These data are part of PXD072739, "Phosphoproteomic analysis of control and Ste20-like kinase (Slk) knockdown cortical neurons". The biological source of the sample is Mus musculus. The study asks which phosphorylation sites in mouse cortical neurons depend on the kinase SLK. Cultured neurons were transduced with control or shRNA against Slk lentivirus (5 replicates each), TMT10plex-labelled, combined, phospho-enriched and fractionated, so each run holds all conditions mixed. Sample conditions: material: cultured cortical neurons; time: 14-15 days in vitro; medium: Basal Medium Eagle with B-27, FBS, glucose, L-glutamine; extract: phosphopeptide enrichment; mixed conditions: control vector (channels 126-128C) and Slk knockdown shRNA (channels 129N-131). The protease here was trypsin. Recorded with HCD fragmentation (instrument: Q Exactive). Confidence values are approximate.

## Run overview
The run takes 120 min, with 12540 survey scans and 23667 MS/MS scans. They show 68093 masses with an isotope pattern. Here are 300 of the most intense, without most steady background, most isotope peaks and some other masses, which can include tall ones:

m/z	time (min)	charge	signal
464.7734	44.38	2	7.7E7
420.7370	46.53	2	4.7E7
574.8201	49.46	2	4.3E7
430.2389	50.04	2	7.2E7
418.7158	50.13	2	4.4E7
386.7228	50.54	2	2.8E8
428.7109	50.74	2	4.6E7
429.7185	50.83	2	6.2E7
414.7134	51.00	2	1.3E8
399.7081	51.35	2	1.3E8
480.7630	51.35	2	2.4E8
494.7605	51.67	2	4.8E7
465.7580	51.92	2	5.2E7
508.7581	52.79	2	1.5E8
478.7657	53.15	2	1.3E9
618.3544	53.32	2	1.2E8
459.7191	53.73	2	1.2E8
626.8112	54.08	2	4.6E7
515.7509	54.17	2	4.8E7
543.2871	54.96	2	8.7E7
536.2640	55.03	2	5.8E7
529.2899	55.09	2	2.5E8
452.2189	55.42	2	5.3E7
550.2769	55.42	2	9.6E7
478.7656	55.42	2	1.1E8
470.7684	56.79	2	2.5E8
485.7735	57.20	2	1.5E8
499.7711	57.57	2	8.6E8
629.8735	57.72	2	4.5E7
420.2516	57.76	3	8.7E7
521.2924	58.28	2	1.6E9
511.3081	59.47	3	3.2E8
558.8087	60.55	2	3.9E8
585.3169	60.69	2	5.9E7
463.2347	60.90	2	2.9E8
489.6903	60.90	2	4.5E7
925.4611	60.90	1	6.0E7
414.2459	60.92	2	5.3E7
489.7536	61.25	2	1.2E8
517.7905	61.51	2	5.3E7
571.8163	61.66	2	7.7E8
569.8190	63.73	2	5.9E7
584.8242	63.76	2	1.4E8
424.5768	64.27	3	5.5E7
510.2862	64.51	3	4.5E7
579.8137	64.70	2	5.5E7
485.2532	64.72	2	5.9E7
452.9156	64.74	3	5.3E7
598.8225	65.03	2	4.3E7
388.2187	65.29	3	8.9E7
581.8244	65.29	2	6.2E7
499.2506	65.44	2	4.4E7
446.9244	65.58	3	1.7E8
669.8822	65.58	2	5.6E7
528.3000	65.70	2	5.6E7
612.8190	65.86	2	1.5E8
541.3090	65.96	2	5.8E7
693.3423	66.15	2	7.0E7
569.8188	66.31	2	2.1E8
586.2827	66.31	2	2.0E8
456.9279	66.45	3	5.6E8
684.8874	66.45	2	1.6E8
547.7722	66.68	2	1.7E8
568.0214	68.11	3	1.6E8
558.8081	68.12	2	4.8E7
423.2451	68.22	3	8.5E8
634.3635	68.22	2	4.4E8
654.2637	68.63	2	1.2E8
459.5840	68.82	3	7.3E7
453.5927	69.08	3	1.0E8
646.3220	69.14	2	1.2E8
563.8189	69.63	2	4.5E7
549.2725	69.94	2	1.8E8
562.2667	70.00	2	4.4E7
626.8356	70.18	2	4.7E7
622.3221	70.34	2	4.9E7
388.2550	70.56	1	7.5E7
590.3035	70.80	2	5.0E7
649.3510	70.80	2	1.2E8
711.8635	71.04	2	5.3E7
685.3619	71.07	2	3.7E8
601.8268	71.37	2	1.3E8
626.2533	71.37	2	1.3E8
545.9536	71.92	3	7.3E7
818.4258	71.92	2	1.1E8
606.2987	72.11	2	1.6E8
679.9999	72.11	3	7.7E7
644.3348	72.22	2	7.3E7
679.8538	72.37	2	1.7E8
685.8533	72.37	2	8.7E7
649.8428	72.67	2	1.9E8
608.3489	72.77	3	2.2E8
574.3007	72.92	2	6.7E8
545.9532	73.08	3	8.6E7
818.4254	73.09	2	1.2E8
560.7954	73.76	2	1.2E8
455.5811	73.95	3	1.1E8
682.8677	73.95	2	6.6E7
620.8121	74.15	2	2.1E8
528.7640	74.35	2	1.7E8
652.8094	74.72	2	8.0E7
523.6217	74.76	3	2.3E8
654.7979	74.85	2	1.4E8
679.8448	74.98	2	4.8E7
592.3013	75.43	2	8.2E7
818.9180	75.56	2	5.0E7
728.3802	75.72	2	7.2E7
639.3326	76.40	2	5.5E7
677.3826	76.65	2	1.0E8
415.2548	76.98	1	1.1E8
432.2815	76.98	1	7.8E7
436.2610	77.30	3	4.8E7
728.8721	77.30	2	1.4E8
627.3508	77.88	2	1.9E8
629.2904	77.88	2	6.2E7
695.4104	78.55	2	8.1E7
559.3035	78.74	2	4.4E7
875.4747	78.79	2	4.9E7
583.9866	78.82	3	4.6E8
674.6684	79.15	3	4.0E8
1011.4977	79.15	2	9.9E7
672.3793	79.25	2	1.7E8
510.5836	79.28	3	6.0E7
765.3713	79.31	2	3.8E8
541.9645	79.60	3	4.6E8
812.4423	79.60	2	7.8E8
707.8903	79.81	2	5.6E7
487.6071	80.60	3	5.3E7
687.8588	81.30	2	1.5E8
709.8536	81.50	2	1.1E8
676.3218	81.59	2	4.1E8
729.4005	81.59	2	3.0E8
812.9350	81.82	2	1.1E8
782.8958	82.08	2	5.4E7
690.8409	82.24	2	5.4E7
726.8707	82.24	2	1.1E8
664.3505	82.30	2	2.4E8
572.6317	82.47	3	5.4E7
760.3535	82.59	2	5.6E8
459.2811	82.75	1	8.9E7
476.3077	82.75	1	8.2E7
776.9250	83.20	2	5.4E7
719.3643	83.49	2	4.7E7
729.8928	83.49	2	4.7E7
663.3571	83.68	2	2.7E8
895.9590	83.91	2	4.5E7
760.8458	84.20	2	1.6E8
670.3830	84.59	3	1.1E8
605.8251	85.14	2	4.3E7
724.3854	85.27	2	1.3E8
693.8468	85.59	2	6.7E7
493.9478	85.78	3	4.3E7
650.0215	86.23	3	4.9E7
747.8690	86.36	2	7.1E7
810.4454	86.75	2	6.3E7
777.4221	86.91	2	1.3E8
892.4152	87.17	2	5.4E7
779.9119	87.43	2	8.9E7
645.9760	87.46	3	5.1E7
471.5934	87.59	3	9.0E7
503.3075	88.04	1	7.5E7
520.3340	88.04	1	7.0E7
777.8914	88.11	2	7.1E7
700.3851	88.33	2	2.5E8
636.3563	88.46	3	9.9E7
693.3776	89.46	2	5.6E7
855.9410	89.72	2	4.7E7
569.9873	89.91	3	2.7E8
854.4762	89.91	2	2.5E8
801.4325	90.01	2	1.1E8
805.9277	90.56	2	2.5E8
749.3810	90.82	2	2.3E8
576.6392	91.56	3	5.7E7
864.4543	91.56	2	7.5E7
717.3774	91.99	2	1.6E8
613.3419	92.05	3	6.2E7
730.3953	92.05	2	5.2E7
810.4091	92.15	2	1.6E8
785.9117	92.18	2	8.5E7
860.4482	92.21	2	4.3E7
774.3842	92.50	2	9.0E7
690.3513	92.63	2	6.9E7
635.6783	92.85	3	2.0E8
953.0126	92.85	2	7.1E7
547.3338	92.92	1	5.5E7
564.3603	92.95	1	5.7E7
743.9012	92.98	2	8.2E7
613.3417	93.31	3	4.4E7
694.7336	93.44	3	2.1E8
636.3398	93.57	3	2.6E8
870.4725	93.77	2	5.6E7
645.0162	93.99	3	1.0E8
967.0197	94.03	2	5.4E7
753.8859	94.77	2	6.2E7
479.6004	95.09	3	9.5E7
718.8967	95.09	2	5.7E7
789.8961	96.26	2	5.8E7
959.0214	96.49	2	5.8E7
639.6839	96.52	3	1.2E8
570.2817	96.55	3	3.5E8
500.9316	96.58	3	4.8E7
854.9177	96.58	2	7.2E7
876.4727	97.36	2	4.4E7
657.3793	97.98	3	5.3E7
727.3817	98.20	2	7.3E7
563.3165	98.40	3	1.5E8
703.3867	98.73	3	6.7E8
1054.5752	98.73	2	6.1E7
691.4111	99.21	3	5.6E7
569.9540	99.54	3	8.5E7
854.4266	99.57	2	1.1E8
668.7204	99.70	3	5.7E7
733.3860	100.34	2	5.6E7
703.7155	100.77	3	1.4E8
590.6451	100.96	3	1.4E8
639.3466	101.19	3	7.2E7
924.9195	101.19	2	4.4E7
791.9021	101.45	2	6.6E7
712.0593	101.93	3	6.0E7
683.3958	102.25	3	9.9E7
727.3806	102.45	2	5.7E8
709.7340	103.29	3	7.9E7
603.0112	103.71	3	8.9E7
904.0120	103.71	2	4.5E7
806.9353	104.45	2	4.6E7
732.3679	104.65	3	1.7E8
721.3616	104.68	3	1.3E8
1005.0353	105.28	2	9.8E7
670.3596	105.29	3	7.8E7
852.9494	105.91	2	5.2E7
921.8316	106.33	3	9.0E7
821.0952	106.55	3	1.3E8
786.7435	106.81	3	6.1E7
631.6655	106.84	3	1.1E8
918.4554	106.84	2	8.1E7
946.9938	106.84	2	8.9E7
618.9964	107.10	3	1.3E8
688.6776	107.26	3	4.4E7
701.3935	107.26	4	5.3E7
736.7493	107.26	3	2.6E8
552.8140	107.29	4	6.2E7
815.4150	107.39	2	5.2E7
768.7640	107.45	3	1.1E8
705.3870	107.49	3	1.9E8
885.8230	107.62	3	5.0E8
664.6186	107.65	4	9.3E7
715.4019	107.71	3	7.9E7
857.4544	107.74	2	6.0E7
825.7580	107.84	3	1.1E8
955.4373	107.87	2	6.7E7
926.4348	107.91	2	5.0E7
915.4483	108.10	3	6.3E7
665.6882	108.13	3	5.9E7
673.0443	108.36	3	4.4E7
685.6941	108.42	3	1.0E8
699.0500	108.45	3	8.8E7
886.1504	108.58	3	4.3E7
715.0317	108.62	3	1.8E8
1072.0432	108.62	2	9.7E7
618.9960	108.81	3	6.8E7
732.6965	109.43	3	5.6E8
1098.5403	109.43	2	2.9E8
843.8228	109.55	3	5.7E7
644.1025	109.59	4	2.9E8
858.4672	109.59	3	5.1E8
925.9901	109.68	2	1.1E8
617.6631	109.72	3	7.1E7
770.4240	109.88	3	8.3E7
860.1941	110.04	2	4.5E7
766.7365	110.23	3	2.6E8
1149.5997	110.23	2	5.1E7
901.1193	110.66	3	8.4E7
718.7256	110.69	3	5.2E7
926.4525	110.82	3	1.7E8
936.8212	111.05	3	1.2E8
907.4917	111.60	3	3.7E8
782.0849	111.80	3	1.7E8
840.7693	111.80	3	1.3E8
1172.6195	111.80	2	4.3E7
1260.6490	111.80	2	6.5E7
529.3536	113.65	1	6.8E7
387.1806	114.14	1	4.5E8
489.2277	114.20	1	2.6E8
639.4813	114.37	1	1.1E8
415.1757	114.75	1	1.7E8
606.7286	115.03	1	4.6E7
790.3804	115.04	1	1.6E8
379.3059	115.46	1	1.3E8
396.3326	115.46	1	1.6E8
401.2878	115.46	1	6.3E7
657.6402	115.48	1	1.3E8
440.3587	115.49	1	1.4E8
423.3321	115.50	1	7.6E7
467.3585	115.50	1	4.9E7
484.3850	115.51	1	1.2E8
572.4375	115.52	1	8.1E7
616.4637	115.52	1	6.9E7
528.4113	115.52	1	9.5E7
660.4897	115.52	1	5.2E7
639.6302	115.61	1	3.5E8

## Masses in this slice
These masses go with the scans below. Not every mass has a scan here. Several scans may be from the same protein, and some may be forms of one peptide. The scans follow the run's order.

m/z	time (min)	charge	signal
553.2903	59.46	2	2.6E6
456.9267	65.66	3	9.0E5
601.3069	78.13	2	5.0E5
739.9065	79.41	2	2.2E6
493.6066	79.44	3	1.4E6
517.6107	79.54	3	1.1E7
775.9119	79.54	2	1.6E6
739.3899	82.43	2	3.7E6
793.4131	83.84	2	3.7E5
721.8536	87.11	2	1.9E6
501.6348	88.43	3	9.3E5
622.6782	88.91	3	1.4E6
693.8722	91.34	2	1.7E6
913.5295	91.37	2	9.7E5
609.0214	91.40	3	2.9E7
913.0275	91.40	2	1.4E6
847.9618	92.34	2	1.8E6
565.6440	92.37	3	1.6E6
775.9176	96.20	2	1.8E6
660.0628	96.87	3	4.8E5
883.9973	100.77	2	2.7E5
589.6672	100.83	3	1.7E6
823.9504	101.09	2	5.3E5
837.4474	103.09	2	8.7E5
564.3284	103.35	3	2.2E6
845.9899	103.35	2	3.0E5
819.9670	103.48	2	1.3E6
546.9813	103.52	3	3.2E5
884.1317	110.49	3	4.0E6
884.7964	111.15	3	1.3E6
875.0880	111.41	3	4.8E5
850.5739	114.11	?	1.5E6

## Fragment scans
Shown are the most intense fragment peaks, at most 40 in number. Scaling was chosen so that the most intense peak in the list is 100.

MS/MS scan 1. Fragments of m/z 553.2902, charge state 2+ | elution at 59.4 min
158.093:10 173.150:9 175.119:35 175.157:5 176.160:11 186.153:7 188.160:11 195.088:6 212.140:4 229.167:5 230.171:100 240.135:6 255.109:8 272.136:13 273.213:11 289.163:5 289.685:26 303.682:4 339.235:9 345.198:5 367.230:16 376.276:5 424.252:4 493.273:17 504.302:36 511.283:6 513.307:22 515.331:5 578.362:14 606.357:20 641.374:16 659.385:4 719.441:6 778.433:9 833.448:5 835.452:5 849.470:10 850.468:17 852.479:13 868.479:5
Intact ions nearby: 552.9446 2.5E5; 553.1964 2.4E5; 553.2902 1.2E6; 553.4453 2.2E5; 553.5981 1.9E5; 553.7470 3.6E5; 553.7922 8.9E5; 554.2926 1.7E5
Peak annotations: 175.119 (y1); 289.163 (y2); 515.331 (y4); 367.230 (b1); 424.252 (b2); 158.093 (y1-NH3); 272.136 (y2-NH3); 641.374 (y6-H3PO4); 493.273 (b3-H3PO4); 606.357 (b4-H3PO4); 303.682 (b4-H3PO4++); 719.441 (b5-H3PO4); 339.235 (a1); 504.302 (precursor-H3PO4++); 230.171 (tag ion)
Candidate sequences: {"(+229.16)-HGS(+79.97)ILNR": 0.95}
Protein: Rho guanine nucleotide exchange factor 12 (Arhgef12, Q8R4H2)

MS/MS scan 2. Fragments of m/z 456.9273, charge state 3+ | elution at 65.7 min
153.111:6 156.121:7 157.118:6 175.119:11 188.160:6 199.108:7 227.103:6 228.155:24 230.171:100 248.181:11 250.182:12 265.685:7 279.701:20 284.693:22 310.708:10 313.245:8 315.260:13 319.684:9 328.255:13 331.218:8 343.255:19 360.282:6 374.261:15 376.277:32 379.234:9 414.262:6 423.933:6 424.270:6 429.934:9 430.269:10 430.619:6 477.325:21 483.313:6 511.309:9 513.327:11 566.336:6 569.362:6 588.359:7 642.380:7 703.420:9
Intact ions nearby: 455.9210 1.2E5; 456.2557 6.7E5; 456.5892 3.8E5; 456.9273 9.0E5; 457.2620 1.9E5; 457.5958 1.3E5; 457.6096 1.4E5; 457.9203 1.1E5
Peak annotations: 376.277 (y1); 477.325 (y2); 703.420 (y4); 343.255 (b1); 250.182 (b2++); 588.359 (y3-H2O); 284.693 (b3-H3PO4++); 315.260 (a1); 424.270 (precursor-H3PO4+++); 230.171 (tag ion)
Candidate sequences: {"(+229.16)-IRS(+79.97)PETK(+229.16)": 0.50, "(+229.16)-LRS(+79.97)PETK(+229.16)": 0.50}
Leucine and isoleucine cannot be told apart here.
Protein: Inactive histone-lysine N-methyltransferase 2E (Kmt2e, Q3UG20) (or a close relative)

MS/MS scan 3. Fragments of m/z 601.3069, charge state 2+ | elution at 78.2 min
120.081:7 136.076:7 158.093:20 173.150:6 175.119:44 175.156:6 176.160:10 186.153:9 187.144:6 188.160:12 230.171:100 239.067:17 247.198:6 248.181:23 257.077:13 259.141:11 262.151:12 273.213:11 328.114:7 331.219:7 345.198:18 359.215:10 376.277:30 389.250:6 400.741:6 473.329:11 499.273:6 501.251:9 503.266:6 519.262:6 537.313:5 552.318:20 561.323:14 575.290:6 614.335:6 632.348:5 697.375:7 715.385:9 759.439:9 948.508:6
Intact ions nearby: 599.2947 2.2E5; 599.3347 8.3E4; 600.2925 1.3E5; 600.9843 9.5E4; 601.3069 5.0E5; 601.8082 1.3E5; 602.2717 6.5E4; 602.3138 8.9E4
Peak annotations: 175.119 (y1); 389.250 (y3); 345.198 (b1); 519.262 (b3); 632.348 (b4); 158.093 (y1-NH3); 259.141 (y2-NH3); 759.439 (y7-H3PO4); 501.251 (b3-H2O); 614.335 (b4-H2O); 715.385 (b5-H3PO4); 552.318 (precursor-H3PO4++); 230.171 (tag ion)
Candidate sequences: {"(+229.16)-DSSLT(+79.97)LTR": 0.80}
Protein: U7 snRNA-associated Sm-like protein LSm11 (Lsm11, Q8BUV6), if the peptide is right

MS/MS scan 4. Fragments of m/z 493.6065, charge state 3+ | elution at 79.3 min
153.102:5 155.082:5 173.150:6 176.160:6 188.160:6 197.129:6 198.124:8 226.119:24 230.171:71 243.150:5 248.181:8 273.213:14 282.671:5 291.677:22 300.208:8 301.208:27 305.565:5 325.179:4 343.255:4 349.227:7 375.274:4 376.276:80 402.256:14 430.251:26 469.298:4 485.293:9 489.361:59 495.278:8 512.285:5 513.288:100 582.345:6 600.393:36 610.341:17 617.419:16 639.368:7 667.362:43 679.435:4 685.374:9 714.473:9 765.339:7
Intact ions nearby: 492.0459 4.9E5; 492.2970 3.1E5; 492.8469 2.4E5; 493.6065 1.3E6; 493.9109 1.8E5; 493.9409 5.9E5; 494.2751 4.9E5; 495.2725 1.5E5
Peak annotations: 376.276 (y1); 489.361 (y2); 617.419 (y3); 714.473 (y4); 301.208 (b1); 430.251 (b2); 765.339 (b5); 600.393 (y3-NH3); 349.227 (y4-NH3++); 513.288 (b3-H3PO4); 610.341 (b4-H3PO4); 667.362 (b5-H3PO4); 273.213 (a1); 402.256 (a2); 155.082 (internal PG); 198.124 (internal PQ-CO); 226.119 (internal PQ); 230.171 (tag ion)
Candidate sequences: {"(+229.16)-AET(+79.97)PGPQIK(+229.16)": 0.99}
Protein: Nuclear migration protein nudC (Nudc, O35685)

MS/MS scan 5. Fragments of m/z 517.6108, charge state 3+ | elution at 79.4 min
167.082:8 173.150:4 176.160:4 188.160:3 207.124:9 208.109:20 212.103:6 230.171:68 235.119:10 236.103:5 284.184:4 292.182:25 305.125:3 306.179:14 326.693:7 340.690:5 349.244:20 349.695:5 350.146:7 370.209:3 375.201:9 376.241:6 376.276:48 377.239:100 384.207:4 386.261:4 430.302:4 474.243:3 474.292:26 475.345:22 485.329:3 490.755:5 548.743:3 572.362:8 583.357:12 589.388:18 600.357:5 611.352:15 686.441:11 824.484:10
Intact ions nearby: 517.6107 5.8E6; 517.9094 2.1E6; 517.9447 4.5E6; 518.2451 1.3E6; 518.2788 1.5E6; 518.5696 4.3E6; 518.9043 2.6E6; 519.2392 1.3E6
Peak annotations: 376.276 (y1); 475.345 (y2); 589.388 (y3); 686.441 (y4); 377.239 (b1); 474.292 (b2); 611.352 (b3); 306.179 (b3++); 349.695 (b4++); 572.362 (y3-NH3); 340.690 (b4-H2O++); 384.207 (b5-H3PO4++); 349.244 (a1); 583.357 (a3); 207.124 (internal PH-CO); 212.103 (internal PN); 235.119 (internal PH); 230.171 (tag ion)
Candidate sequences: {"(+229.16)-FPHSS(+79.97)PNVK(+229.16)": 0.65, "(+229.16)-FPHS(+79.97)SPNVK(+229.16)": 0.30}
The site of the modification is ambiguous.
Protein: Diacylglycerol kinase beta (Dgkb, Q6NS52)

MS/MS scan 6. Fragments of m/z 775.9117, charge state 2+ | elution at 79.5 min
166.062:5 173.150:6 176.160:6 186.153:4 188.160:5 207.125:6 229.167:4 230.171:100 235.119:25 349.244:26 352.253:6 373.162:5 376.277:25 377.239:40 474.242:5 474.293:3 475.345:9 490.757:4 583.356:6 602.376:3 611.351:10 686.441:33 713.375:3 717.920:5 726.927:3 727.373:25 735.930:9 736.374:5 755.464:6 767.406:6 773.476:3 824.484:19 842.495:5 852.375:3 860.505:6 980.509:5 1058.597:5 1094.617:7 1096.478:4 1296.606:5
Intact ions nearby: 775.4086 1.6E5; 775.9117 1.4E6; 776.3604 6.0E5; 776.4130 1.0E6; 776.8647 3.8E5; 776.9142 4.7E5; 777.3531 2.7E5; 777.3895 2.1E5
Peak annotations: 376.277 (y1); 475.345 (y2); 686.441 (y4); 377.239 (b1); 474.293 (b2); 611.351 (b3); 755.464 (y5-H3PO4); 842.495 (y6-H3PO4); 349.244 (a1); 583.356 (a3); 726.927 (precursor-H3PO4++); 767.406 (precursor-NH3++); 230.171 (tag ion)
Candidate sequences: {"(+229.16)-FPHSS(+79.97)PNVK(+229.16)": 0.60, "(+229.16)-FPHS(+79.97)SPNVK(+229.16)": 0.40}
The site of the modification is ambiguous.
Protein: Diacylglycerol kinase beta (Dgkb, Q6NS52)

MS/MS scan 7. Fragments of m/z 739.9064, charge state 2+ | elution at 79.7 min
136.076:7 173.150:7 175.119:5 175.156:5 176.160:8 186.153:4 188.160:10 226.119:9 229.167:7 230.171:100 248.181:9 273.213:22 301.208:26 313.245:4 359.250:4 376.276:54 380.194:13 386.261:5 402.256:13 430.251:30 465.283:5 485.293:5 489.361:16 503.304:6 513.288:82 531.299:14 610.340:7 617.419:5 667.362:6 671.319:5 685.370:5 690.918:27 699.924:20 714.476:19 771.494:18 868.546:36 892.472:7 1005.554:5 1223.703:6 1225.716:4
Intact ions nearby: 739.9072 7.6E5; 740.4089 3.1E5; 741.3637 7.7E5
The same neutral mass as scan 4, in a different charge state and at about the same time. The peaks in common include scan 4's b1, b2, y1, y2, y3 and y4.
Peak annotations: 376.276 (y1); 489.361 (y2); 617.419 (y3); 714.476 (y4); 771.494 (y5); 868.546 (y6); 301.208 (b1); 430.251 (b2); 359.250 (y1-NH3); 513.288 (b3-H3PO4); 610.340 (b4-H3PO4); 667.362 (b5-H3PO4); 892.472 (b7-H3PO4); 1005.554 (b8-H3PO4); 273.213 (a1); 402.256 (a2); 690.918 (precursor-H3PO4++); 226.119 (internal PQ); 380.194 (internal PGPQ); 230.171 (tag ion)
Candidate sequences: {"(+229.16)-AET(+79.97)PGPQIK(+229.16)": 0.99}
Protein: Nuclear migration protein nudC (Nudc, O35685)

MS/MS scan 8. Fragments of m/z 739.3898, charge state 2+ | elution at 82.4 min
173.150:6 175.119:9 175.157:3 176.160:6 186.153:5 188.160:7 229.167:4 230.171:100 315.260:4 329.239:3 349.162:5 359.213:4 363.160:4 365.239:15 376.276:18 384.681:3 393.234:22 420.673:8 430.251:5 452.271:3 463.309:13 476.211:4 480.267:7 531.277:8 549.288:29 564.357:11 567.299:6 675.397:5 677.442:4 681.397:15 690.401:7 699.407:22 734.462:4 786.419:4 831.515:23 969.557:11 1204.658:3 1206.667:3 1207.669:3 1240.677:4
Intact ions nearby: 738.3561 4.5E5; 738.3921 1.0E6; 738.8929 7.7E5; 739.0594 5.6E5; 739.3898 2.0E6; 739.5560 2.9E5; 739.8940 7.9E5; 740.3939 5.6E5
Peak annotations: 376.276 (y1); 463.309 (y2); 564.357 (y3); 677.442 (y4); 734.462 (y5); 831.515 (y6); 393.234 (b1); 480.267 (b2); 549.288 (b3-H3PO4); 365.239 (a1); 452.271 (a2); 690.401 (precursor-H3PO4++); 230.171 (tag ion)
Candidate sequences: {"(+229.16)-YSS(+79.97)PGLTSK(+229.16)": 0.99}
Protein: Target of rapamycin complex 2 subunit MAPKAP1 (Mapkap1, Q8BKH7)

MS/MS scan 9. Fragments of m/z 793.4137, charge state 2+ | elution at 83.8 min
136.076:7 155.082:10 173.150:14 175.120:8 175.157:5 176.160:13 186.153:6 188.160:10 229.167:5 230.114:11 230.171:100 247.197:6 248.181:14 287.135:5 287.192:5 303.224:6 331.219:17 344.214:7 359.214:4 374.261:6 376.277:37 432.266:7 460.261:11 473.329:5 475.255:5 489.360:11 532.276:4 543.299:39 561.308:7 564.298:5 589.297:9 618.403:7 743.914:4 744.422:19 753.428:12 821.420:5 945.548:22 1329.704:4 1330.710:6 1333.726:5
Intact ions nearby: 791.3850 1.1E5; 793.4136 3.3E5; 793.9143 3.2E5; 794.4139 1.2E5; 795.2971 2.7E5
Peak annotations: 376.277 (y1); 489.360 (y2); 618.403 (y3); 945.548 (y6); 331.219 (b1); 460.261 (b2); 543.299 (b3-H3PO4); 303.224 (a1); 432.266 (a2); 744.422 (precursor-H3PO4++); 230.171 (tag ion)
Candidate sequences: {"(+229.16)-TET(+79.97)PTEELK(+229.16)": 0.85}
Protein: Nipped-B-like protein (Nipbl, Q6KCD5)

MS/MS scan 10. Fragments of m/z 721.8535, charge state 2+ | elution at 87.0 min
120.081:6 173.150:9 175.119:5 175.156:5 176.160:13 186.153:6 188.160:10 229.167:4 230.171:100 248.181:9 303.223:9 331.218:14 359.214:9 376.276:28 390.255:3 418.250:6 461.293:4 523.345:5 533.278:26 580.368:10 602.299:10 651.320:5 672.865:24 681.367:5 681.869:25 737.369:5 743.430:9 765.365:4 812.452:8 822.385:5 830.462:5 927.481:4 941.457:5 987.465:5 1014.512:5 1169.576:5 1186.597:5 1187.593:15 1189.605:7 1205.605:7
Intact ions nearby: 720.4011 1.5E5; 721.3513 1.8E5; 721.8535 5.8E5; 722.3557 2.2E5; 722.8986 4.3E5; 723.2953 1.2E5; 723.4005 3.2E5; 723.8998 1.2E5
Peak annotations: 376.276 (y1); 523.345 (y2); 580.368 (y3); 743.430 (y4); 331.218 (b1); 418.250 (b2); 533.278 (b3); 812.452 (y5-H3PO4); 927.481 (y6-H3PO4); 1014.512 (y7-H3PO4); 602.299 (b4-H3PO4); 765.365 (b5-H3PO4); 822.385 (b6-H3PO4); 303.223 (a1); 390.255 (a2); 672.865 (precursor-H3PO4++); 120.081 (immonium F); 230.171 (tag ion)
Candidate sequences: {"(+229.16)-TSDS(+79.97)YGFK(+229.16)": 0.99}
Protein: Receptor-type tyrosine-protein phosphatase kappa (Ptprk, P35822)

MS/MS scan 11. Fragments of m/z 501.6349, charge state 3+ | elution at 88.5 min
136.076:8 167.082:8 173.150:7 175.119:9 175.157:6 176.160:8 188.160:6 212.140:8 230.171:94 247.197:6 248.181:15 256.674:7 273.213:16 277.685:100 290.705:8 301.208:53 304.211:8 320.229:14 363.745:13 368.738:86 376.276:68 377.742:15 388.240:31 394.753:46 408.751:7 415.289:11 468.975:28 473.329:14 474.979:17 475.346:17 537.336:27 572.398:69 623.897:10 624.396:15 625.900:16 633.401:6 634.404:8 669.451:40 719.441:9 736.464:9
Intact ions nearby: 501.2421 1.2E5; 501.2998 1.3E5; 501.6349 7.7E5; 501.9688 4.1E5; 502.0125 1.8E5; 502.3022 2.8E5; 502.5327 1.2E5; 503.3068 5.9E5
Peak annotations: 376.276 (y1); 475.346 (y2); 572.398 (y3); 669.451 (y4); 301.208 (b1); 277.685 (b3++); 537.336 (b3-NH3); 736.464 (b5-H3PO4); 368.738 (b5-H3PO4++); 273.213 (a1); 468.975 (precursor-H3PO4+++); 230.171 (tag ion)
Candidate sequences: {"(+229.16)-APRIS(+79.97)PPVK(+229.16)": 0.99}
Protein: Zinc finger CCCH domain-containing protein 14 (Zc3h14, Q8BJ05)

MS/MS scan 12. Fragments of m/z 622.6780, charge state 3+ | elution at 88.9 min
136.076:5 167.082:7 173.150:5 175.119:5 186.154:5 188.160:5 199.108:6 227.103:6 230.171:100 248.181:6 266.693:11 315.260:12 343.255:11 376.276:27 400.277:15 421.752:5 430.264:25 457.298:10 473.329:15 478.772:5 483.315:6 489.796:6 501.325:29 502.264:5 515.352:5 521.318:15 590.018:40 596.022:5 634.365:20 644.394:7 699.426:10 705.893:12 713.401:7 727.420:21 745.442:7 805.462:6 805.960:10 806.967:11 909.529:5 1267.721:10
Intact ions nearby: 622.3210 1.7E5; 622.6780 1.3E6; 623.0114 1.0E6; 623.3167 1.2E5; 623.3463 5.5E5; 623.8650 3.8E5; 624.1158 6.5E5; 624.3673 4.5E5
Peak annotations: 376.276 (y1); 266.693 (y2++); 430.264 (y5++); 343.255 (b1); 400.277 (b2); 501.325 (b3); 727.420 (b5); 515.352 (y2-NH3); 644.394 (y3-NH3); 745.442 (y4-NH3); 421.752 (y5-NH3++); 521.318 (y7-H3PO4++); 1267.721 (y9-H3PO4); 634.365 (y9-H3PO4++); 713.401 (y11-H3PO4++); 483.315 (b3-H2O); 909.529 (b7-H3PO4); 315.260 (a1); 473.329 (a3); 699.426 (a5); 590.018 (precursor-H3PO4+++); 199.108 (internal TP); 227.103 (internal PE); 230.171 (tag ion)
Candidate sequences: {"(+229.16)-LGTPELS(+79.97)PTERK(+229.16)": 0.99}
Protein: Acetyl-CoA carboxylase 1 (Acaca, Q5SWU9)

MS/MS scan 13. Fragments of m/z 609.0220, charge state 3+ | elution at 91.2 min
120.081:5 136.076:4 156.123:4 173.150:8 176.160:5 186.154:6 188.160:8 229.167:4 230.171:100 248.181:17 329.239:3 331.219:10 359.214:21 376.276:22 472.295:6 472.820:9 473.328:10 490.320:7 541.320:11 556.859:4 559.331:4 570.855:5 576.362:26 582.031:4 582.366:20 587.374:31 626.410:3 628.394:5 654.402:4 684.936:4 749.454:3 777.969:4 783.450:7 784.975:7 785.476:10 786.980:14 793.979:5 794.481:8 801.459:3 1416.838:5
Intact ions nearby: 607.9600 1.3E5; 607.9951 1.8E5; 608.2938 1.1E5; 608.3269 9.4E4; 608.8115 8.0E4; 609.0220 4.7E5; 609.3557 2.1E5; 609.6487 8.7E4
Peak annotations: 376.276 (y1); 490.320 (y2); 587.374 (y3); 472.820 (y4++); 359.214 (b1); 472.295 (b2); 628.394 (y7-H3PO4++); 684.936 (y8-H3PO4++); 541.320 (b3-H3PO4); 654.402 (b4-H3PO4); 783.450 (b5-H3PO4); 570.855 (b6-H3PO4++); 331.219 (a1); 576.362 (precursor-H3PO4+++); 230.171 (tag ion)
Candidate sequences: {"(+229.16)-ELS(+79.97)IEK(+229.16)PNK(+229.16)": 0.99}
Protein: Isoform 4 of Microtubule-associated protein 4 (Map4, P27546-4) (or a close relative)

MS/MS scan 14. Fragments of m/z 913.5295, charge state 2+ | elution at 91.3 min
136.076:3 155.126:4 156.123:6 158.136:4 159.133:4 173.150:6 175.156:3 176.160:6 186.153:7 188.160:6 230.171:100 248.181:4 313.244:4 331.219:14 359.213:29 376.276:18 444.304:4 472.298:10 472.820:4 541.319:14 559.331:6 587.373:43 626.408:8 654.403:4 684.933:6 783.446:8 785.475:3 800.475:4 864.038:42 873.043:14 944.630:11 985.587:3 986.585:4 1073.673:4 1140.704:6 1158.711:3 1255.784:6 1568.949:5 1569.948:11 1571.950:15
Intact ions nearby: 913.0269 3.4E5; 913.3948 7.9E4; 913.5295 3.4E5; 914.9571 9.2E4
Peak annotations: 376.276 (y1); 587.373 (y3); 944.630 (y4); 472.820 (y4++); 1073.673 (y5); 359.213 (b1); 472.298 (b2); 1255.784 (y7-H3PO4); 684.933 (y8-H3PO4++); 541.319 (b3-H3PO4); 654.403 (b4-H3PO4); 783.446 (b5-H3PO4); 1140.704 (b6-H3PO4); 331.219 (a1); 444.304 (a2); 864.038 (precursor-H3PO4++); 230.171 (tag ion)
Candidate sequences: {"(+229.16)-ELS(+79.97)IEK(+229.16)PNK(+229.16) picked at isotope +1": 0.99}
Protein: Isoform 4 of Microtubule-associated protein 4 (Map4, P27546-4) (or a close relative)

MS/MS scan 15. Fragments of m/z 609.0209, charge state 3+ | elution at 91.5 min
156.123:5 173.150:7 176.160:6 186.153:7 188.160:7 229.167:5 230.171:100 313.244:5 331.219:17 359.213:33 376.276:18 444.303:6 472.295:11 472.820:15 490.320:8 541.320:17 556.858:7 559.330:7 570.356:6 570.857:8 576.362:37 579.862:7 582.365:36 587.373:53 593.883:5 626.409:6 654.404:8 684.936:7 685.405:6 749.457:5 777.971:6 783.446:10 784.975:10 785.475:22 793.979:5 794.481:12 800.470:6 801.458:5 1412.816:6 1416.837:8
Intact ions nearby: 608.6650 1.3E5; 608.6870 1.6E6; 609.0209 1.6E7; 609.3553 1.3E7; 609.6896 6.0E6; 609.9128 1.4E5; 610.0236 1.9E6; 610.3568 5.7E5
The same precursor as scan 13 and at about the same time. The peaks in common include that scan's b1, b2, y1, y2, y3 and y4++.
Peak annotations: 376.276 (y1); 490.320 (y2); 587.373 (y3); 472.820 (y4++); 593.883 (y6++); 359.213 (b1); 472.295 (b2); 684.936 (y8-H3PO4++); 541.320 (b3-H3PO4); 654.404 (b4-H3PO4); 783.446 (b5-H3PO4); 570.857 (b6-H3PO4++); 331.219 (a1); 444.303 (a2); 576.362 (precursor-H3PO4+++); 230.171 (tag ion)
Candidate sequences: {"(+229.16)-ELS(+79.97)IEK(+229.16)PNK(+229.16)": 0.99}
Protein: Isoform 4 of Microtubule-associated protein 4 (Map4, P27546-4) (or a close relative)

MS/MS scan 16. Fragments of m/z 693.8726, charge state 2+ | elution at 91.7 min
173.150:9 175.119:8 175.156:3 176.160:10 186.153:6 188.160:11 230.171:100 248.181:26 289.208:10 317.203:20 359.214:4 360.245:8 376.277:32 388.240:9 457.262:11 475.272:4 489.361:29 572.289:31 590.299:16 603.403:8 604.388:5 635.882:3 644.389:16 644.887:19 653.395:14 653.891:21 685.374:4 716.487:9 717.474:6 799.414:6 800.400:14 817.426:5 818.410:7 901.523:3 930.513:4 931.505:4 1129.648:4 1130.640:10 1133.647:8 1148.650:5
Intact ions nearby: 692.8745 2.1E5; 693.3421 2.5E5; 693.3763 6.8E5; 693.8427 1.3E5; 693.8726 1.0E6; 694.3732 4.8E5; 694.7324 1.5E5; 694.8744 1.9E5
Peak annotations: 376.277 (y1); 489.361 (y2); 603.403 (y3); 716.487 (y4); 317.203 (b1); 388.240 (b2); 457.262 (b3-H3PO4); 572.289 (b4-H3PO4); 685.374 (b5-H3PO4); 799.414 (b6-H3PO4); 289.208 (a1); 360.245 (a2); 644.389 (precursor-H3PO4++); 230.171 (tag ion); 644.887 (precursor-H3PO4++ M+1)
Candidate sequences: {"(+229.16)-SAS(+79.97)DINLK(+229.16) picked at isotope +1": 0.50, "(+229.16)-SS(+79.97)ADLDLK(+229.16)": 0.35, "(+229.16)-SAS(+79.97)DLDLK(+229.16)": 0.05}
Protein: SH3 and multiple ankyrin repeat domains protein 3 (Shank3, Q4ACU6), if the peptide is right

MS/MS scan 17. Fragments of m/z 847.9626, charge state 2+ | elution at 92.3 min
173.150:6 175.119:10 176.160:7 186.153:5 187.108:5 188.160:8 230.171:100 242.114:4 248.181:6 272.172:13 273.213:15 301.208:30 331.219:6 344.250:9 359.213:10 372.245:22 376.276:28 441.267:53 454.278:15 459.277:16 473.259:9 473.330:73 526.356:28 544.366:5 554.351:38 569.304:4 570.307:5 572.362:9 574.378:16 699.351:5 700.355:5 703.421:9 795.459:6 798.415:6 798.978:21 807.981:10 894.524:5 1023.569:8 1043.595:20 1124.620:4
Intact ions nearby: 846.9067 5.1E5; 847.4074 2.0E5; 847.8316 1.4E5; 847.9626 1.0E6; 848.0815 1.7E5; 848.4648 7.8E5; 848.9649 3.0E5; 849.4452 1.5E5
Peak annotations: 376.276 (y1); 473.330 (y2); 574.378 (y3); 703.421 (y4); 1043.595 (y8); 301.208 (b1); 372.245 (b2); 441.267 (b3-H3PO4); 554.351 (b4-H3PO4); 795.459 (b7-H3PO4); 894.524 (b8-H3PO4); 1023.569 (b9-H3PO4); 1124.620 (b10-H3PO4); 273.213 (a1); 344.250 (a2); 798.978 (precursor-H3PO4++); 187.108 (internal SV); 242.114 (internal PGS); 230.171 (tag ion)
Candidate sequences: {"(+229.16)-AAS(+79.97)LPGSVETPK(+229.16)": 0.85, "(+229.16)-AASLPGS(+79.97)VETPK(+229.16)": 0.10}
The site of the modification is ambiguous.
Protein: PDZ domain-containing protein 2 (Pdzd2, E9Q1M1)

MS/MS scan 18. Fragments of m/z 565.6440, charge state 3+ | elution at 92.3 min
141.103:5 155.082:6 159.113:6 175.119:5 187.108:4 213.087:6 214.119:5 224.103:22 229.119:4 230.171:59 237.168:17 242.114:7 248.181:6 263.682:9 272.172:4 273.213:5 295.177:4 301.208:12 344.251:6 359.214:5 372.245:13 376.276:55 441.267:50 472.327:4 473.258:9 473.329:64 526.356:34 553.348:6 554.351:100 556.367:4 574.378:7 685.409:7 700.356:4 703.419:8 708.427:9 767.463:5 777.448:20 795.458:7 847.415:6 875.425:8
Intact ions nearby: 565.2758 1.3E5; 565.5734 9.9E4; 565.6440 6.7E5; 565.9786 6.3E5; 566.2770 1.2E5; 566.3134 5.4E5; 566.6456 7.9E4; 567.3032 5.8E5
The same neutral mass as scan 17, at another charge and at about the same time. The peaks in common include scan 17's b1, b2, y1, y2, y3 and y4.
Peak annotations: 376.276 (y1); 473.329 (y2); 237.168 (y2++); 574.378 (y3); 703.419 (y4); 301.208 (b1); 372.245 (b2); 556.367 (y3-H2O); 685.409 (y4-H2O); 441.267 (b3-H3PO4); 554.351 (b4-H3PO4); 708.427 (b6-H3PO4); 795.458 (b7-H3PO4); 875.425 (b7-H2O); 273.213 (a1); 344.251 (a2); 155.082 (internal PG); 159.113 (internal SV-CO); 187.108 (internal SV); 224.103 (internal PGS-H2O); 229.119 (internal VE); 242.114 (internal PGS); 230.171 (tag ion)
Candidate sequences: {"(+229.16)-AAS(+79.97)LPGSVETPK(+229.16)": 0.99}
Protein: PDZ domain-containing protein 2 (Pdzd2, E9Q1M1)

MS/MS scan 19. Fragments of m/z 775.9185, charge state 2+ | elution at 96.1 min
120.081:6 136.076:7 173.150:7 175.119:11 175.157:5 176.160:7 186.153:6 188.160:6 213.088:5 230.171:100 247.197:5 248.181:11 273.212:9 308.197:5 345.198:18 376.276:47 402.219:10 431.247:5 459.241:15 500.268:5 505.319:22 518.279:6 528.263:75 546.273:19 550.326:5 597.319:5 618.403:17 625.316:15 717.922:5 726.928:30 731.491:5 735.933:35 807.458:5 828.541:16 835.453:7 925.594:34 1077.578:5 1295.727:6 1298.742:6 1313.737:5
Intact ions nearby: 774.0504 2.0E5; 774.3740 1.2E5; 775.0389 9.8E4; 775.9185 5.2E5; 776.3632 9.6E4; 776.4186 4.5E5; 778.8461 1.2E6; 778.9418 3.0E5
Peak annotations: 376.276 (y1); 505.319 (y2); 618.403 (y3); 731.491 (y4); 828.541 (y5); 925.594 (y6); 345.198 (b1); 402.219 (b2); 459.241 (b3); 528.263 (b4-H3PO4); 625.316 (b5-H3PO4); 835.453 (b7-H3PO4); 1077.578 (b9-H3PO4); 431.247 (a3); 726.928 (precursor-H3PO4++); 308.197 (internal PPL); 550.326 (internal PPLLE); 230.171 (tag ion)
Candidate sequences: {"(+229.16)-DGGS(+79.97)PPLLEK(+229.16)": 0.99}
Protein: BCL-6 corepressor (Bcor, Q8CGN4)

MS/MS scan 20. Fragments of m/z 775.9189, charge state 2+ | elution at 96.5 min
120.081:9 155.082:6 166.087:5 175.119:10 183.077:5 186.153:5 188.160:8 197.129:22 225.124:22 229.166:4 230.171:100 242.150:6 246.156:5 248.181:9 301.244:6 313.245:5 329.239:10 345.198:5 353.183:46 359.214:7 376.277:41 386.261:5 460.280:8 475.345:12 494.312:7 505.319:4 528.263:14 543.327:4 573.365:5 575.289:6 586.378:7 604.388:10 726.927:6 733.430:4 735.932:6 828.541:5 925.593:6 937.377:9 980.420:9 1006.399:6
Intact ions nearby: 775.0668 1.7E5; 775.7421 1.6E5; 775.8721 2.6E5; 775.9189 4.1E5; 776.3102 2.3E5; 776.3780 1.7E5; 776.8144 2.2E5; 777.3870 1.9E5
Same precursor as scan 19 and at about the same time. Shared peaks include scan 19's b1, y1, y2, y5 and y6.
Peak annotations: 376.277 (y1); 505.319 (y2); 828.541 (y5); 925.593 (y6); 345.198 (b1); 528.263 (b4-H3PO4); 726.927 (precursor-H3PO4++); 230.171 (tag ion)
Candidate sequences: {"(+229.16)-DGGS(+79.97)PPLLEK(+229.16)": 0.99}
Protein: BCL-6 corepressor (Bcor, Q8CGN4)

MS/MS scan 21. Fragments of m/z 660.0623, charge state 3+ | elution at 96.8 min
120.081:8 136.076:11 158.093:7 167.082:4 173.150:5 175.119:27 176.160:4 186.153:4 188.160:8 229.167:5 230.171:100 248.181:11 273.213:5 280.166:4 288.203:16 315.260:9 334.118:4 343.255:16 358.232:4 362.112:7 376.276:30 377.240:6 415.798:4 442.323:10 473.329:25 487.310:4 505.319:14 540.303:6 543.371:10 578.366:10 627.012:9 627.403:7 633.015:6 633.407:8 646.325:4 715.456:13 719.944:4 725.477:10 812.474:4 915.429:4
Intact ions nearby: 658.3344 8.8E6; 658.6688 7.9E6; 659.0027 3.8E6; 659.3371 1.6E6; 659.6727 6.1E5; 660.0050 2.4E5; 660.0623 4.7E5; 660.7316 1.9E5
Peak annotations: 376.276 (y1); 473.329 (y2); 415.798 (y3++); 578.366 (y6++); 343.255 (b1); 442.323 (b2); 543.371 (b3); 719.944 (y9-H3PO4++); 725.477 (b5-H3PO4); 315.260 (a1); 627.403 (precursor-H3PO4+++); 230.171 (tag ion)
Candidate sequences: {"(+229.16)-LVTIS(+79.97)PNNK(+229.16)PK(+229.16)": 0.99}
Protein: DENN domain-containing protein 5A (Dennd5a, Q6PAL8)

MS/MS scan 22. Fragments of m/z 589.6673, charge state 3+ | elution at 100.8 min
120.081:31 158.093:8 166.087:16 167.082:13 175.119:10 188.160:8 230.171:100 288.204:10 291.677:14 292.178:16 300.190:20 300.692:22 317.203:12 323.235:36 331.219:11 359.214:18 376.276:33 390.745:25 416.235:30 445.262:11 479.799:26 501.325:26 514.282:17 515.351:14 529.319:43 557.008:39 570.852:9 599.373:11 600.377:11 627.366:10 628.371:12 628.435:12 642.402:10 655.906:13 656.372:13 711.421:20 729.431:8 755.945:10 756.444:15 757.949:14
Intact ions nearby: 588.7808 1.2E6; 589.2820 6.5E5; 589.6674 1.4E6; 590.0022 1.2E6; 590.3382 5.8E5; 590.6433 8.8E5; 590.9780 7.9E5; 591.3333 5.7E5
Peak annotations: 376.276 (y1); 323.235 (y3++); 479.799 (y6++); 359.214 (b1); 416.235 (b2); 529.319 (b3); 642.402 (b4); 515.351 (y2-NH3); 628.435 (y3-NH3); 570.852 (y8-H3PO4++); 655.906 (y10-H3PO4++); 711.421 (b5-H3PO4); 331.219 (a1); 501.325 (a3); 557.008 (precursor-H3PO4+++); 230.171 (tag ion)
Candidate sequences: {"(+229.16)-EGILS(+79.97)PSELRK(+229.16)": 0.95}
Protein: Rho guanine nucleotide exchange factor 12 (Arhgef12, Q8R4H2)

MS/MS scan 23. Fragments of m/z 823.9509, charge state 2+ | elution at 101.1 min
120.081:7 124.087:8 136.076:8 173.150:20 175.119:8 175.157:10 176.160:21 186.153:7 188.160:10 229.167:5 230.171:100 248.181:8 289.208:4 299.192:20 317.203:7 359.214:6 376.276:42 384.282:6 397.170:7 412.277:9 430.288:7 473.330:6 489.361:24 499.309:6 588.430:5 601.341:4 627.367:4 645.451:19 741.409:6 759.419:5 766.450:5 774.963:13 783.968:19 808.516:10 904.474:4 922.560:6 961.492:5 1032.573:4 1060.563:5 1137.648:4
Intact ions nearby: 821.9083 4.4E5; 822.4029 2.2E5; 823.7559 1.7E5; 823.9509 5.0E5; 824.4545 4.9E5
Peak annotations: 376.276 (y1); 489.361 (y2); 588.430 (y3); 645.451 (y4); 808.516 (y5); 922.560 (y6); 1137.648 (y8); 397.170 (b1); 412.277 (b2-H3PO4); 499.309 (b3-H3PO4); 627.367 (b4-H3PO4); 741.409 (b5-H3PO4); 904.474 (b6-H3PO4); 961.492 (b7-H3PO4); 1060.563 (b8-H3PO4); 774.963 (precursor-H3PO4++); 136.076 (immonium Y); 230.171 (tag ion)
Candidate sequences: {"(+229.16)-S(+79.97)LSQNYGVLK(+229.16)": 0.50, "(+229.16)-SLS(+79.97)QNYGVLK(+229.16)": 0.50}
The site of the modification is ambiguous.
Protein: Peroxiredoxin-2 (Prdx2, Q61171)

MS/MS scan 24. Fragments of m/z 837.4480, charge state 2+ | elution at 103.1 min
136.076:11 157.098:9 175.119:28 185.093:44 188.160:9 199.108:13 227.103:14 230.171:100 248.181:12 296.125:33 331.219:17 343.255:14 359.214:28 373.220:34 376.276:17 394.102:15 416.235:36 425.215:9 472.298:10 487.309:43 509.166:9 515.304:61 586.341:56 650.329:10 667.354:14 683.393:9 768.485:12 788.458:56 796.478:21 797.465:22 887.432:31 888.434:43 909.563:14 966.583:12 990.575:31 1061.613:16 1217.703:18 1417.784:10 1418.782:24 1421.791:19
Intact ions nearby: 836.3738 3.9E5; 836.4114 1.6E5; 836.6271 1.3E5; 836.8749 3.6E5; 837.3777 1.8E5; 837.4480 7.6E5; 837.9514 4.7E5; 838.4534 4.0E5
Peak annotations: 175.119 (y1); 373.220 (y3); 359.214 (b1); 416.235 (b2); 515.304 (b3); 586.341 (b4); 683.393 (b5); 796.478 (b6); 909.563 (b7); 966.583 (b8); 667.354 (y7-H3PO4); 990.575 (y10-H3PO4); 1061.613 (y11-H3PO4); 1217.703 (y13-H3PO4); 331.219 (a1); 487.309 (a3); 768.485 (a6); 788.458 (precursor-H3PO4++); 157.098 (internal GV); 199.108 (internal PT); 230.171 (tag ion)
Candidate sequences: {"(+229.16)-EGVAPLLGPAS(+79.97)PTR": 0.98}
Protein: Kinase (Itpkb, B2RXC2)

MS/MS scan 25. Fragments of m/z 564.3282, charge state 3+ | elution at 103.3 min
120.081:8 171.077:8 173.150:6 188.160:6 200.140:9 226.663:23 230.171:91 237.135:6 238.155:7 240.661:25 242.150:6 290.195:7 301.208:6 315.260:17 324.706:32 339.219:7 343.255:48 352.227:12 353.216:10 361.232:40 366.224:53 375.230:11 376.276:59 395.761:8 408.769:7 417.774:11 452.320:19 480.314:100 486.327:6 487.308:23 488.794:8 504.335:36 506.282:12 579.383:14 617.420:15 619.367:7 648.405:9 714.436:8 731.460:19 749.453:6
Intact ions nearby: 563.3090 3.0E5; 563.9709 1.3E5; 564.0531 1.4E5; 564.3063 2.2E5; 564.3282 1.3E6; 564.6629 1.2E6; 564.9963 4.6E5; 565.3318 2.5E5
Peak annotations: 376.276 (y1); 504.335 (y2); 617.420 (y3); 731.460 (y4); 343.255 (b1); 480.314 (b2); 240.661 (b2++); 579.383 (b3); 290.195 (b3++); 486.327 (y2-H2O); 487.308 (y2-NH3); 714.436 (y4-NH3); 648.405 (b4-H3PO4); 324.706 (b4-H3PO4++); 749.453 (b5-H3PO4); 375.230 (b5-H3PO4++); 488.794 (b7-H3PO4++); 315.260 (a1); 452.320 (a2); 237.135 (internal HV); 242.150 (internal LQ); 230.171 (tag ion)
Candidate sequences: {"(+229.16)-LHVS(+79.97)TINLQK(+229.16)": 0.95}
Protein: Serine/threonine-protein kinase mTOR (Mtor, Q9JLN9)

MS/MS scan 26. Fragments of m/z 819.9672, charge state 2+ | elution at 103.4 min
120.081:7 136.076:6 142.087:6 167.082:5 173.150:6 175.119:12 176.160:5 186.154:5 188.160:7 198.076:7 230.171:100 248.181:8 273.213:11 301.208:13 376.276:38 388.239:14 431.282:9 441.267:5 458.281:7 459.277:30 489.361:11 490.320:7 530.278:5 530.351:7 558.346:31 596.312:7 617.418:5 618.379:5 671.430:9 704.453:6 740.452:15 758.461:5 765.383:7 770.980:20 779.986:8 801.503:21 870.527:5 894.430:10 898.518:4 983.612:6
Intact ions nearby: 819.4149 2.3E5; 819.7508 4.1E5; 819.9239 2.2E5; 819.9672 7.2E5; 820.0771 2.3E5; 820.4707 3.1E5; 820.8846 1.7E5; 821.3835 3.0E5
Peak annotations: 376.276 (y1); 489.361 (y2); 617.418 (y3); 704.453 (y4); 801.503 (y5); 301.208 (b1); 388.239 (b2); 459.277 (b3); 558.346 (b4); 671.430 (b5); 870.527 (y6-H3PO4); 983.612 (y7-H3PO4); 441.267 (b3-H2O); 740.452 (b6-H3PO4); 273.213 (a1); 431.282 (a3); 530.351 (a4); 770.980 (precursor-H3PO4++); 230.171 (tag ion)
Candidate sequences: {"(+229.16)-ASAVIS(+79.97)PSQLK(+229.16)": 0.99}
Protein: Lysine-specific demethylase 4C (Kdm4c, Q8VCD7)

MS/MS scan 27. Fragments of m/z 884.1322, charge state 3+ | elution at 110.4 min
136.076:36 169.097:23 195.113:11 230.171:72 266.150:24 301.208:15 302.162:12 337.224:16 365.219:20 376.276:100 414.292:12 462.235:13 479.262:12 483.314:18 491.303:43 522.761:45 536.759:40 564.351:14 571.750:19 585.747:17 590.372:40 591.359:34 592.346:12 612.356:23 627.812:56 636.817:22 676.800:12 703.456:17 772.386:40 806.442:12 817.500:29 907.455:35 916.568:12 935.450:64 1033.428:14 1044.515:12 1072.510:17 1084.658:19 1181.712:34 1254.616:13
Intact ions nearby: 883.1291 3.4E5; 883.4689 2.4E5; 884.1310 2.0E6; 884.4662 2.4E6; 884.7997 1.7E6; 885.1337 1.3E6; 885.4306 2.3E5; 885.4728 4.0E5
Peak annotations: 376.276 (y1); 491.303 (y2); 590.372 (y3); 703.456 (y4); 817.500 (y5); 916.568 (y6); 1084.658 (y8); 1181.712 (y9); 591.359 (y9++); 301.208 (b1); 414.292 (b2); 1033.428 (b6); 585.747 (b7++); 483.314 (b3-H3PO4); 612.356 (b4-H3PO4); 772.386 (b5-H3PO4); 935.450 (b6-H3PO4); 1072.510 (b7-H3PO4); 536.759 (b7-H3PO4++); 636.817 (b9-H3PO4++); 676.800 (b9-H2O++); 169.097 (internal PA); 195.113 (internal PP); 266.150 (internal PPA); 365.219 (internal VPPA); 479.262 (internal PPAVN); 592.346 (internal PPAVNL); 136.076 (immonium Y); 230.171 (tag ion)
Candidate sequences: {"(+229.16)-ALS(+79.97)EC(+57.02)YHLSVPPAVNLVDK(+229.16)": 0.99}
Protein: Isoform 4 of Microtubule-associated protein 4 (Map4, P27546-4) (or a close relative)

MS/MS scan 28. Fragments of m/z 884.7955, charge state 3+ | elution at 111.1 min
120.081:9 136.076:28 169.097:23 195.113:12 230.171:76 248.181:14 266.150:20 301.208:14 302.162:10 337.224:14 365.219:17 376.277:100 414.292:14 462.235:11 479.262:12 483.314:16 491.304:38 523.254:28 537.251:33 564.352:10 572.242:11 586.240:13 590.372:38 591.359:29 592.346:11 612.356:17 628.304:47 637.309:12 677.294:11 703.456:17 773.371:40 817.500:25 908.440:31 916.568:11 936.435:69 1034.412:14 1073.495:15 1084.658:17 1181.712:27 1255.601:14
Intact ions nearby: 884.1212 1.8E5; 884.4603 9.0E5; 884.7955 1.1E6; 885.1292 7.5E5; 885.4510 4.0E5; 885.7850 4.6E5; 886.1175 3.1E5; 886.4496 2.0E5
Peak annotations: 376.277 (y1); 491.304 (y2); 590.372 (y3); 703.456 (y4); 817.500 (y5); 916.568 (y6); 1084.658 (y8); 1181.712 (y9); 591.359 (y9++); 301.208 (b1); 414.292 (b2); 483.314 (b3-H3PO4); 612.356 (b4-H3PO4); 908.440 (b14-H2O++); 169.097 (internal PA); 195.113 (internal PP); 266.150 (internal PPA); 365.219 (internal VPPA); 479.262 (internal PPAVN); 592.346 (internal PPAVNL); 136.076 (immonium Y); 230.171 (tag ion)
Candidate sequences: {"(+229.16)-ALS(+79.97)EC(+57.02)YHLSVPPAVNLVDK(+229.16) picked at isotope +2": 0.85, "(+229.16)-ALSEC(+57.02)YHLS(+79.97)VPPAVNLVDK(+229.16) picked at isotope +2": 0.05, "(+229.16)-ALSEC(+57.02)Y(+79.97)HLSVPPAVNLVDK(+229.16) picked at isotope +2": 0.05}
The site of the modification is ambiguous.
Protein: Isoform 4 of Microtubule-associated protein 4 (Map4, P27546-4) (or a close relative)

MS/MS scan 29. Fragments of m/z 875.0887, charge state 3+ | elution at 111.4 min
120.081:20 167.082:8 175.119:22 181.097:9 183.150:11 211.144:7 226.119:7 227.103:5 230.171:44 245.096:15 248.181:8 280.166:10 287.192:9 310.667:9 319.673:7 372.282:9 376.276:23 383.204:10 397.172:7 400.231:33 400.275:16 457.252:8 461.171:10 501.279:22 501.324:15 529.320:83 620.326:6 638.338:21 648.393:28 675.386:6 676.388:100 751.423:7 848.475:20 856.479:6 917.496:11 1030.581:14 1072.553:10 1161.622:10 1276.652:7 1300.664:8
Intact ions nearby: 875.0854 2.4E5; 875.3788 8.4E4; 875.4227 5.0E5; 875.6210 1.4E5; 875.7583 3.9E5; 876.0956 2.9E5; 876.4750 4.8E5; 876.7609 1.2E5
Peak annotations: 175.119 (y1); 400.231 (y3); 501.279 (y4); 638.338 (y5); 319.673 (y5++); 751.423 (y6); 848.475 (y7); 287.192 (b1); 400.275 (b2); 529.320 (b3); 676.388 (b4); 383.204 (y3-NH3); 620.326 (y5-H2O); 310.667 (y5-H2O++); 917.496 (y8-H3PO4); 1030.581 (y9-H3PO4); 1161.622 (y10-H3PO4); 1276.652 (y11-H3PO4); 856.479 (b6-CH4SO); 1072.553 (b8-CH4SO); 1300.664 (b10-CH4SO); 372.282 (a2); 501.324 (a3); 648.393 (a4); 183.150 (internal PI-CO); 211.144 (internal PI); 226.119 (internal PQ); 245.096 (internal PM(+15.99)); 461.171 (internal PM(+15.99)TD); 120.081 (immonium F); 230.171 (tag ion)
Candidate sequences: {"(+229.16)-GLEFPM(+15.99)TDLDMLS(+79.97)PIHTPQR": 0.98}
Protein: Target of Myb1 membrane trafficking protein (Tom1, O88746)

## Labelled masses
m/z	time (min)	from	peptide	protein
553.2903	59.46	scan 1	(+229.16)-HGS(+79.97)ILNR	Arhgef12
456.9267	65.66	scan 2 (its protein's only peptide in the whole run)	(+229.16)-IRS(+79.97)PETK(+229.16) (I or L uncertain)	Kmt2e (or a close relative) (rests on one peptide)
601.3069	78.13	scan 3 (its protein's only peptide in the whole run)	(+229.16)-DSSLT(+79.97)LTR (uncertain)	Lsm11, if the peptide is right (rests on one peptide)
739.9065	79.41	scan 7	(+229.16)-AET(+79.97)PGPQIK(+229.16)	Nudc
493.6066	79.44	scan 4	(+229.16)-AET(+79.97)PGPQIK(+229.16)	Nudc
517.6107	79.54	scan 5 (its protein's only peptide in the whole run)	(+229.16)-FPHSS(+79.97)PNVK(+229.16) (site uncertain)	Dgkb (rests on one peptide)
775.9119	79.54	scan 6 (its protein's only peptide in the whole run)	(+229.16)-FPHSS(+79.97)PNVK(+229.16) (site uncertain)	Dgkb (rests on one peptide)
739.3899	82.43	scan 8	(+229.16)-YSS(+79.97)PGLTSK(+229.16)	Mapkap1
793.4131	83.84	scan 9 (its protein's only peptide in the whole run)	(+229.16)-TET(+79.97)PTEELK(+229.16)	Nipbl (rests on one peptide)
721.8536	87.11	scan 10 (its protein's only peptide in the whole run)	(+229.16)-TSDS(+79.97)YGFK(+229.16)	Ptprk (rests on one peptide)
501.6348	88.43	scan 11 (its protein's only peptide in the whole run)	(+229.16)-APRIS(+79.97)PPVK(+229.16)	Zc3h14 (rests on one peptide)
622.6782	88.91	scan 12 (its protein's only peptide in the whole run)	(+229.16)-LGTPELS(+79.97)PTERK(+229.16)	Acaca (rests on one peptide)
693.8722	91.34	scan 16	(+229.16)-SAS(+79.97)DINLK(+229.16) picked at isotope +1 (only a guess)	Shank3, if the peptide is right
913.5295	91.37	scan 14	(+229.16)-ELS(+79.97)IEK(+229.16)PNK(+229.16) picked at isotope +1	Map4 (or a close relative)
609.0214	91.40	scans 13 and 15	(+229.16)-ELS(+79.97)IEK(+229.16)PNK(+229.16)	Map4 (or a close relative)
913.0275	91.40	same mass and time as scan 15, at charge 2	(+229.16)-ELS(+79.97)IEK(+229.16)PNK(+229.16)	Map4 (or a close relative)
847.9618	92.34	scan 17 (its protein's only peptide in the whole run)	(+229.16)-AAS(+79.97)LPGSVETPK(+229.16) (site uncertain)	Pdzd2 (rests on one peptide)
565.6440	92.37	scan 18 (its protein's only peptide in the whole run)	(+229.16)-AAS(+79.97)LPGSVETPK(+229.16)	Pdzd2 (rests on one peptide)
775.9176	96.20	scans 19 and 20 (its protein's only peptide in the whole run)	(+229.16)-DGGS(+79.97)PPLLEK(+229.16)	Bcor (rests on one peptide)
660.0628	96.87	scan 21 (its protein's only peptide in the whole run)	(+229.16)-LVTIS(+79.97)PNNK(+229.16)PK(+229.16)	Dennd5a (rests on one peptide)
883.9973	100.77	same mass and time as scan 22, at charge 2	(+229.16)-EGILS(+79.97)PSELRK(+229.16)	Arhgef12
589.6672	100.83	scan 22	(+229.16)-EGILS(+79.97)PSELRK(+229.16)	Arhgef12
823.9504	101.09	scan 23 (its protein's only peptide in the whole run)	(+229.16)-S(+79.97)LSQNYGVLK(+229.16) (site uncertain)	Prdx2 (rests on one peptide)
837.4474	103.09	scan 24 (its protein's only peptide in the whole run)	(+229.16)-EGVAPLLGPAS(+79.97)PTR	Itpkb (rests on one peptide)
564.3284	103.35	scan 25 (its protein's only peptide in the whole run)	(+229.16)-LHVS(+79.97)TINLQK(+229.16)	Mtor (rests on one peptide)
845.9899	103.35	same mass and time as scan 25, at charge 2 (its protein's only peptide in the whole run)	(+229.16)-LHVS(+79.97)TINLQK(+229.16)	Mtor (rests on one peptide)
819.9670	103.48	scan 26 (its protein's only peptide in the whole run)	(+229.16)-ASAVIS(+79.97)PSQLK(+229.16)	Kdm4c (rests on one peptide)
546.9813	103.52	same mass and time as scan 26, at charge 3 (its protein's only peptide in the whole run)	(+229.16)-ASAVIS(+79.97)PSQLK(+229.16)	Kdm4c (rests on one peptide)
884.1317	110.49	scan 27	(+229.16)-ALS(+79.97)EC(+57.02)YHLSVPPAVNLVDK(+229.16)	Map4 (or a close relative)
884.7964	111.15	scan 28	(+229.16)-ALS(+79.97)EC(+57.02)YHLSVPPAVNLVDK(+229.16) picked at isotope +2 (site uncertain)	Map4 (or a close relative)
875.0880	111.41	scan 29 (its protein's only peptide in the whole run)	(+229.16)-GLEFPM(+15.99)TDLDMLS(+79.97)PIHTPQR	Tom1 (rests on one peptide)
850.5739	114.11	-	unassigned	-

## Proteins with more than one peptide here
- Scans 1 and 22: 2 peptides of Rho guanine nucleotide exchange factor 12 (Arhgef12, Q8R4H2). These scans cover residues 20-26 and 820-830 of its 1543 residues.
- Scans 13, 14, 15, 27 and 28: 2 peptides of Isoform 4 of Microtubule-associated protein 4 (Map4, P27546-4). These scans cover residues 91-99 and 296-314 of its 902 residues. Each could also come from a close relative.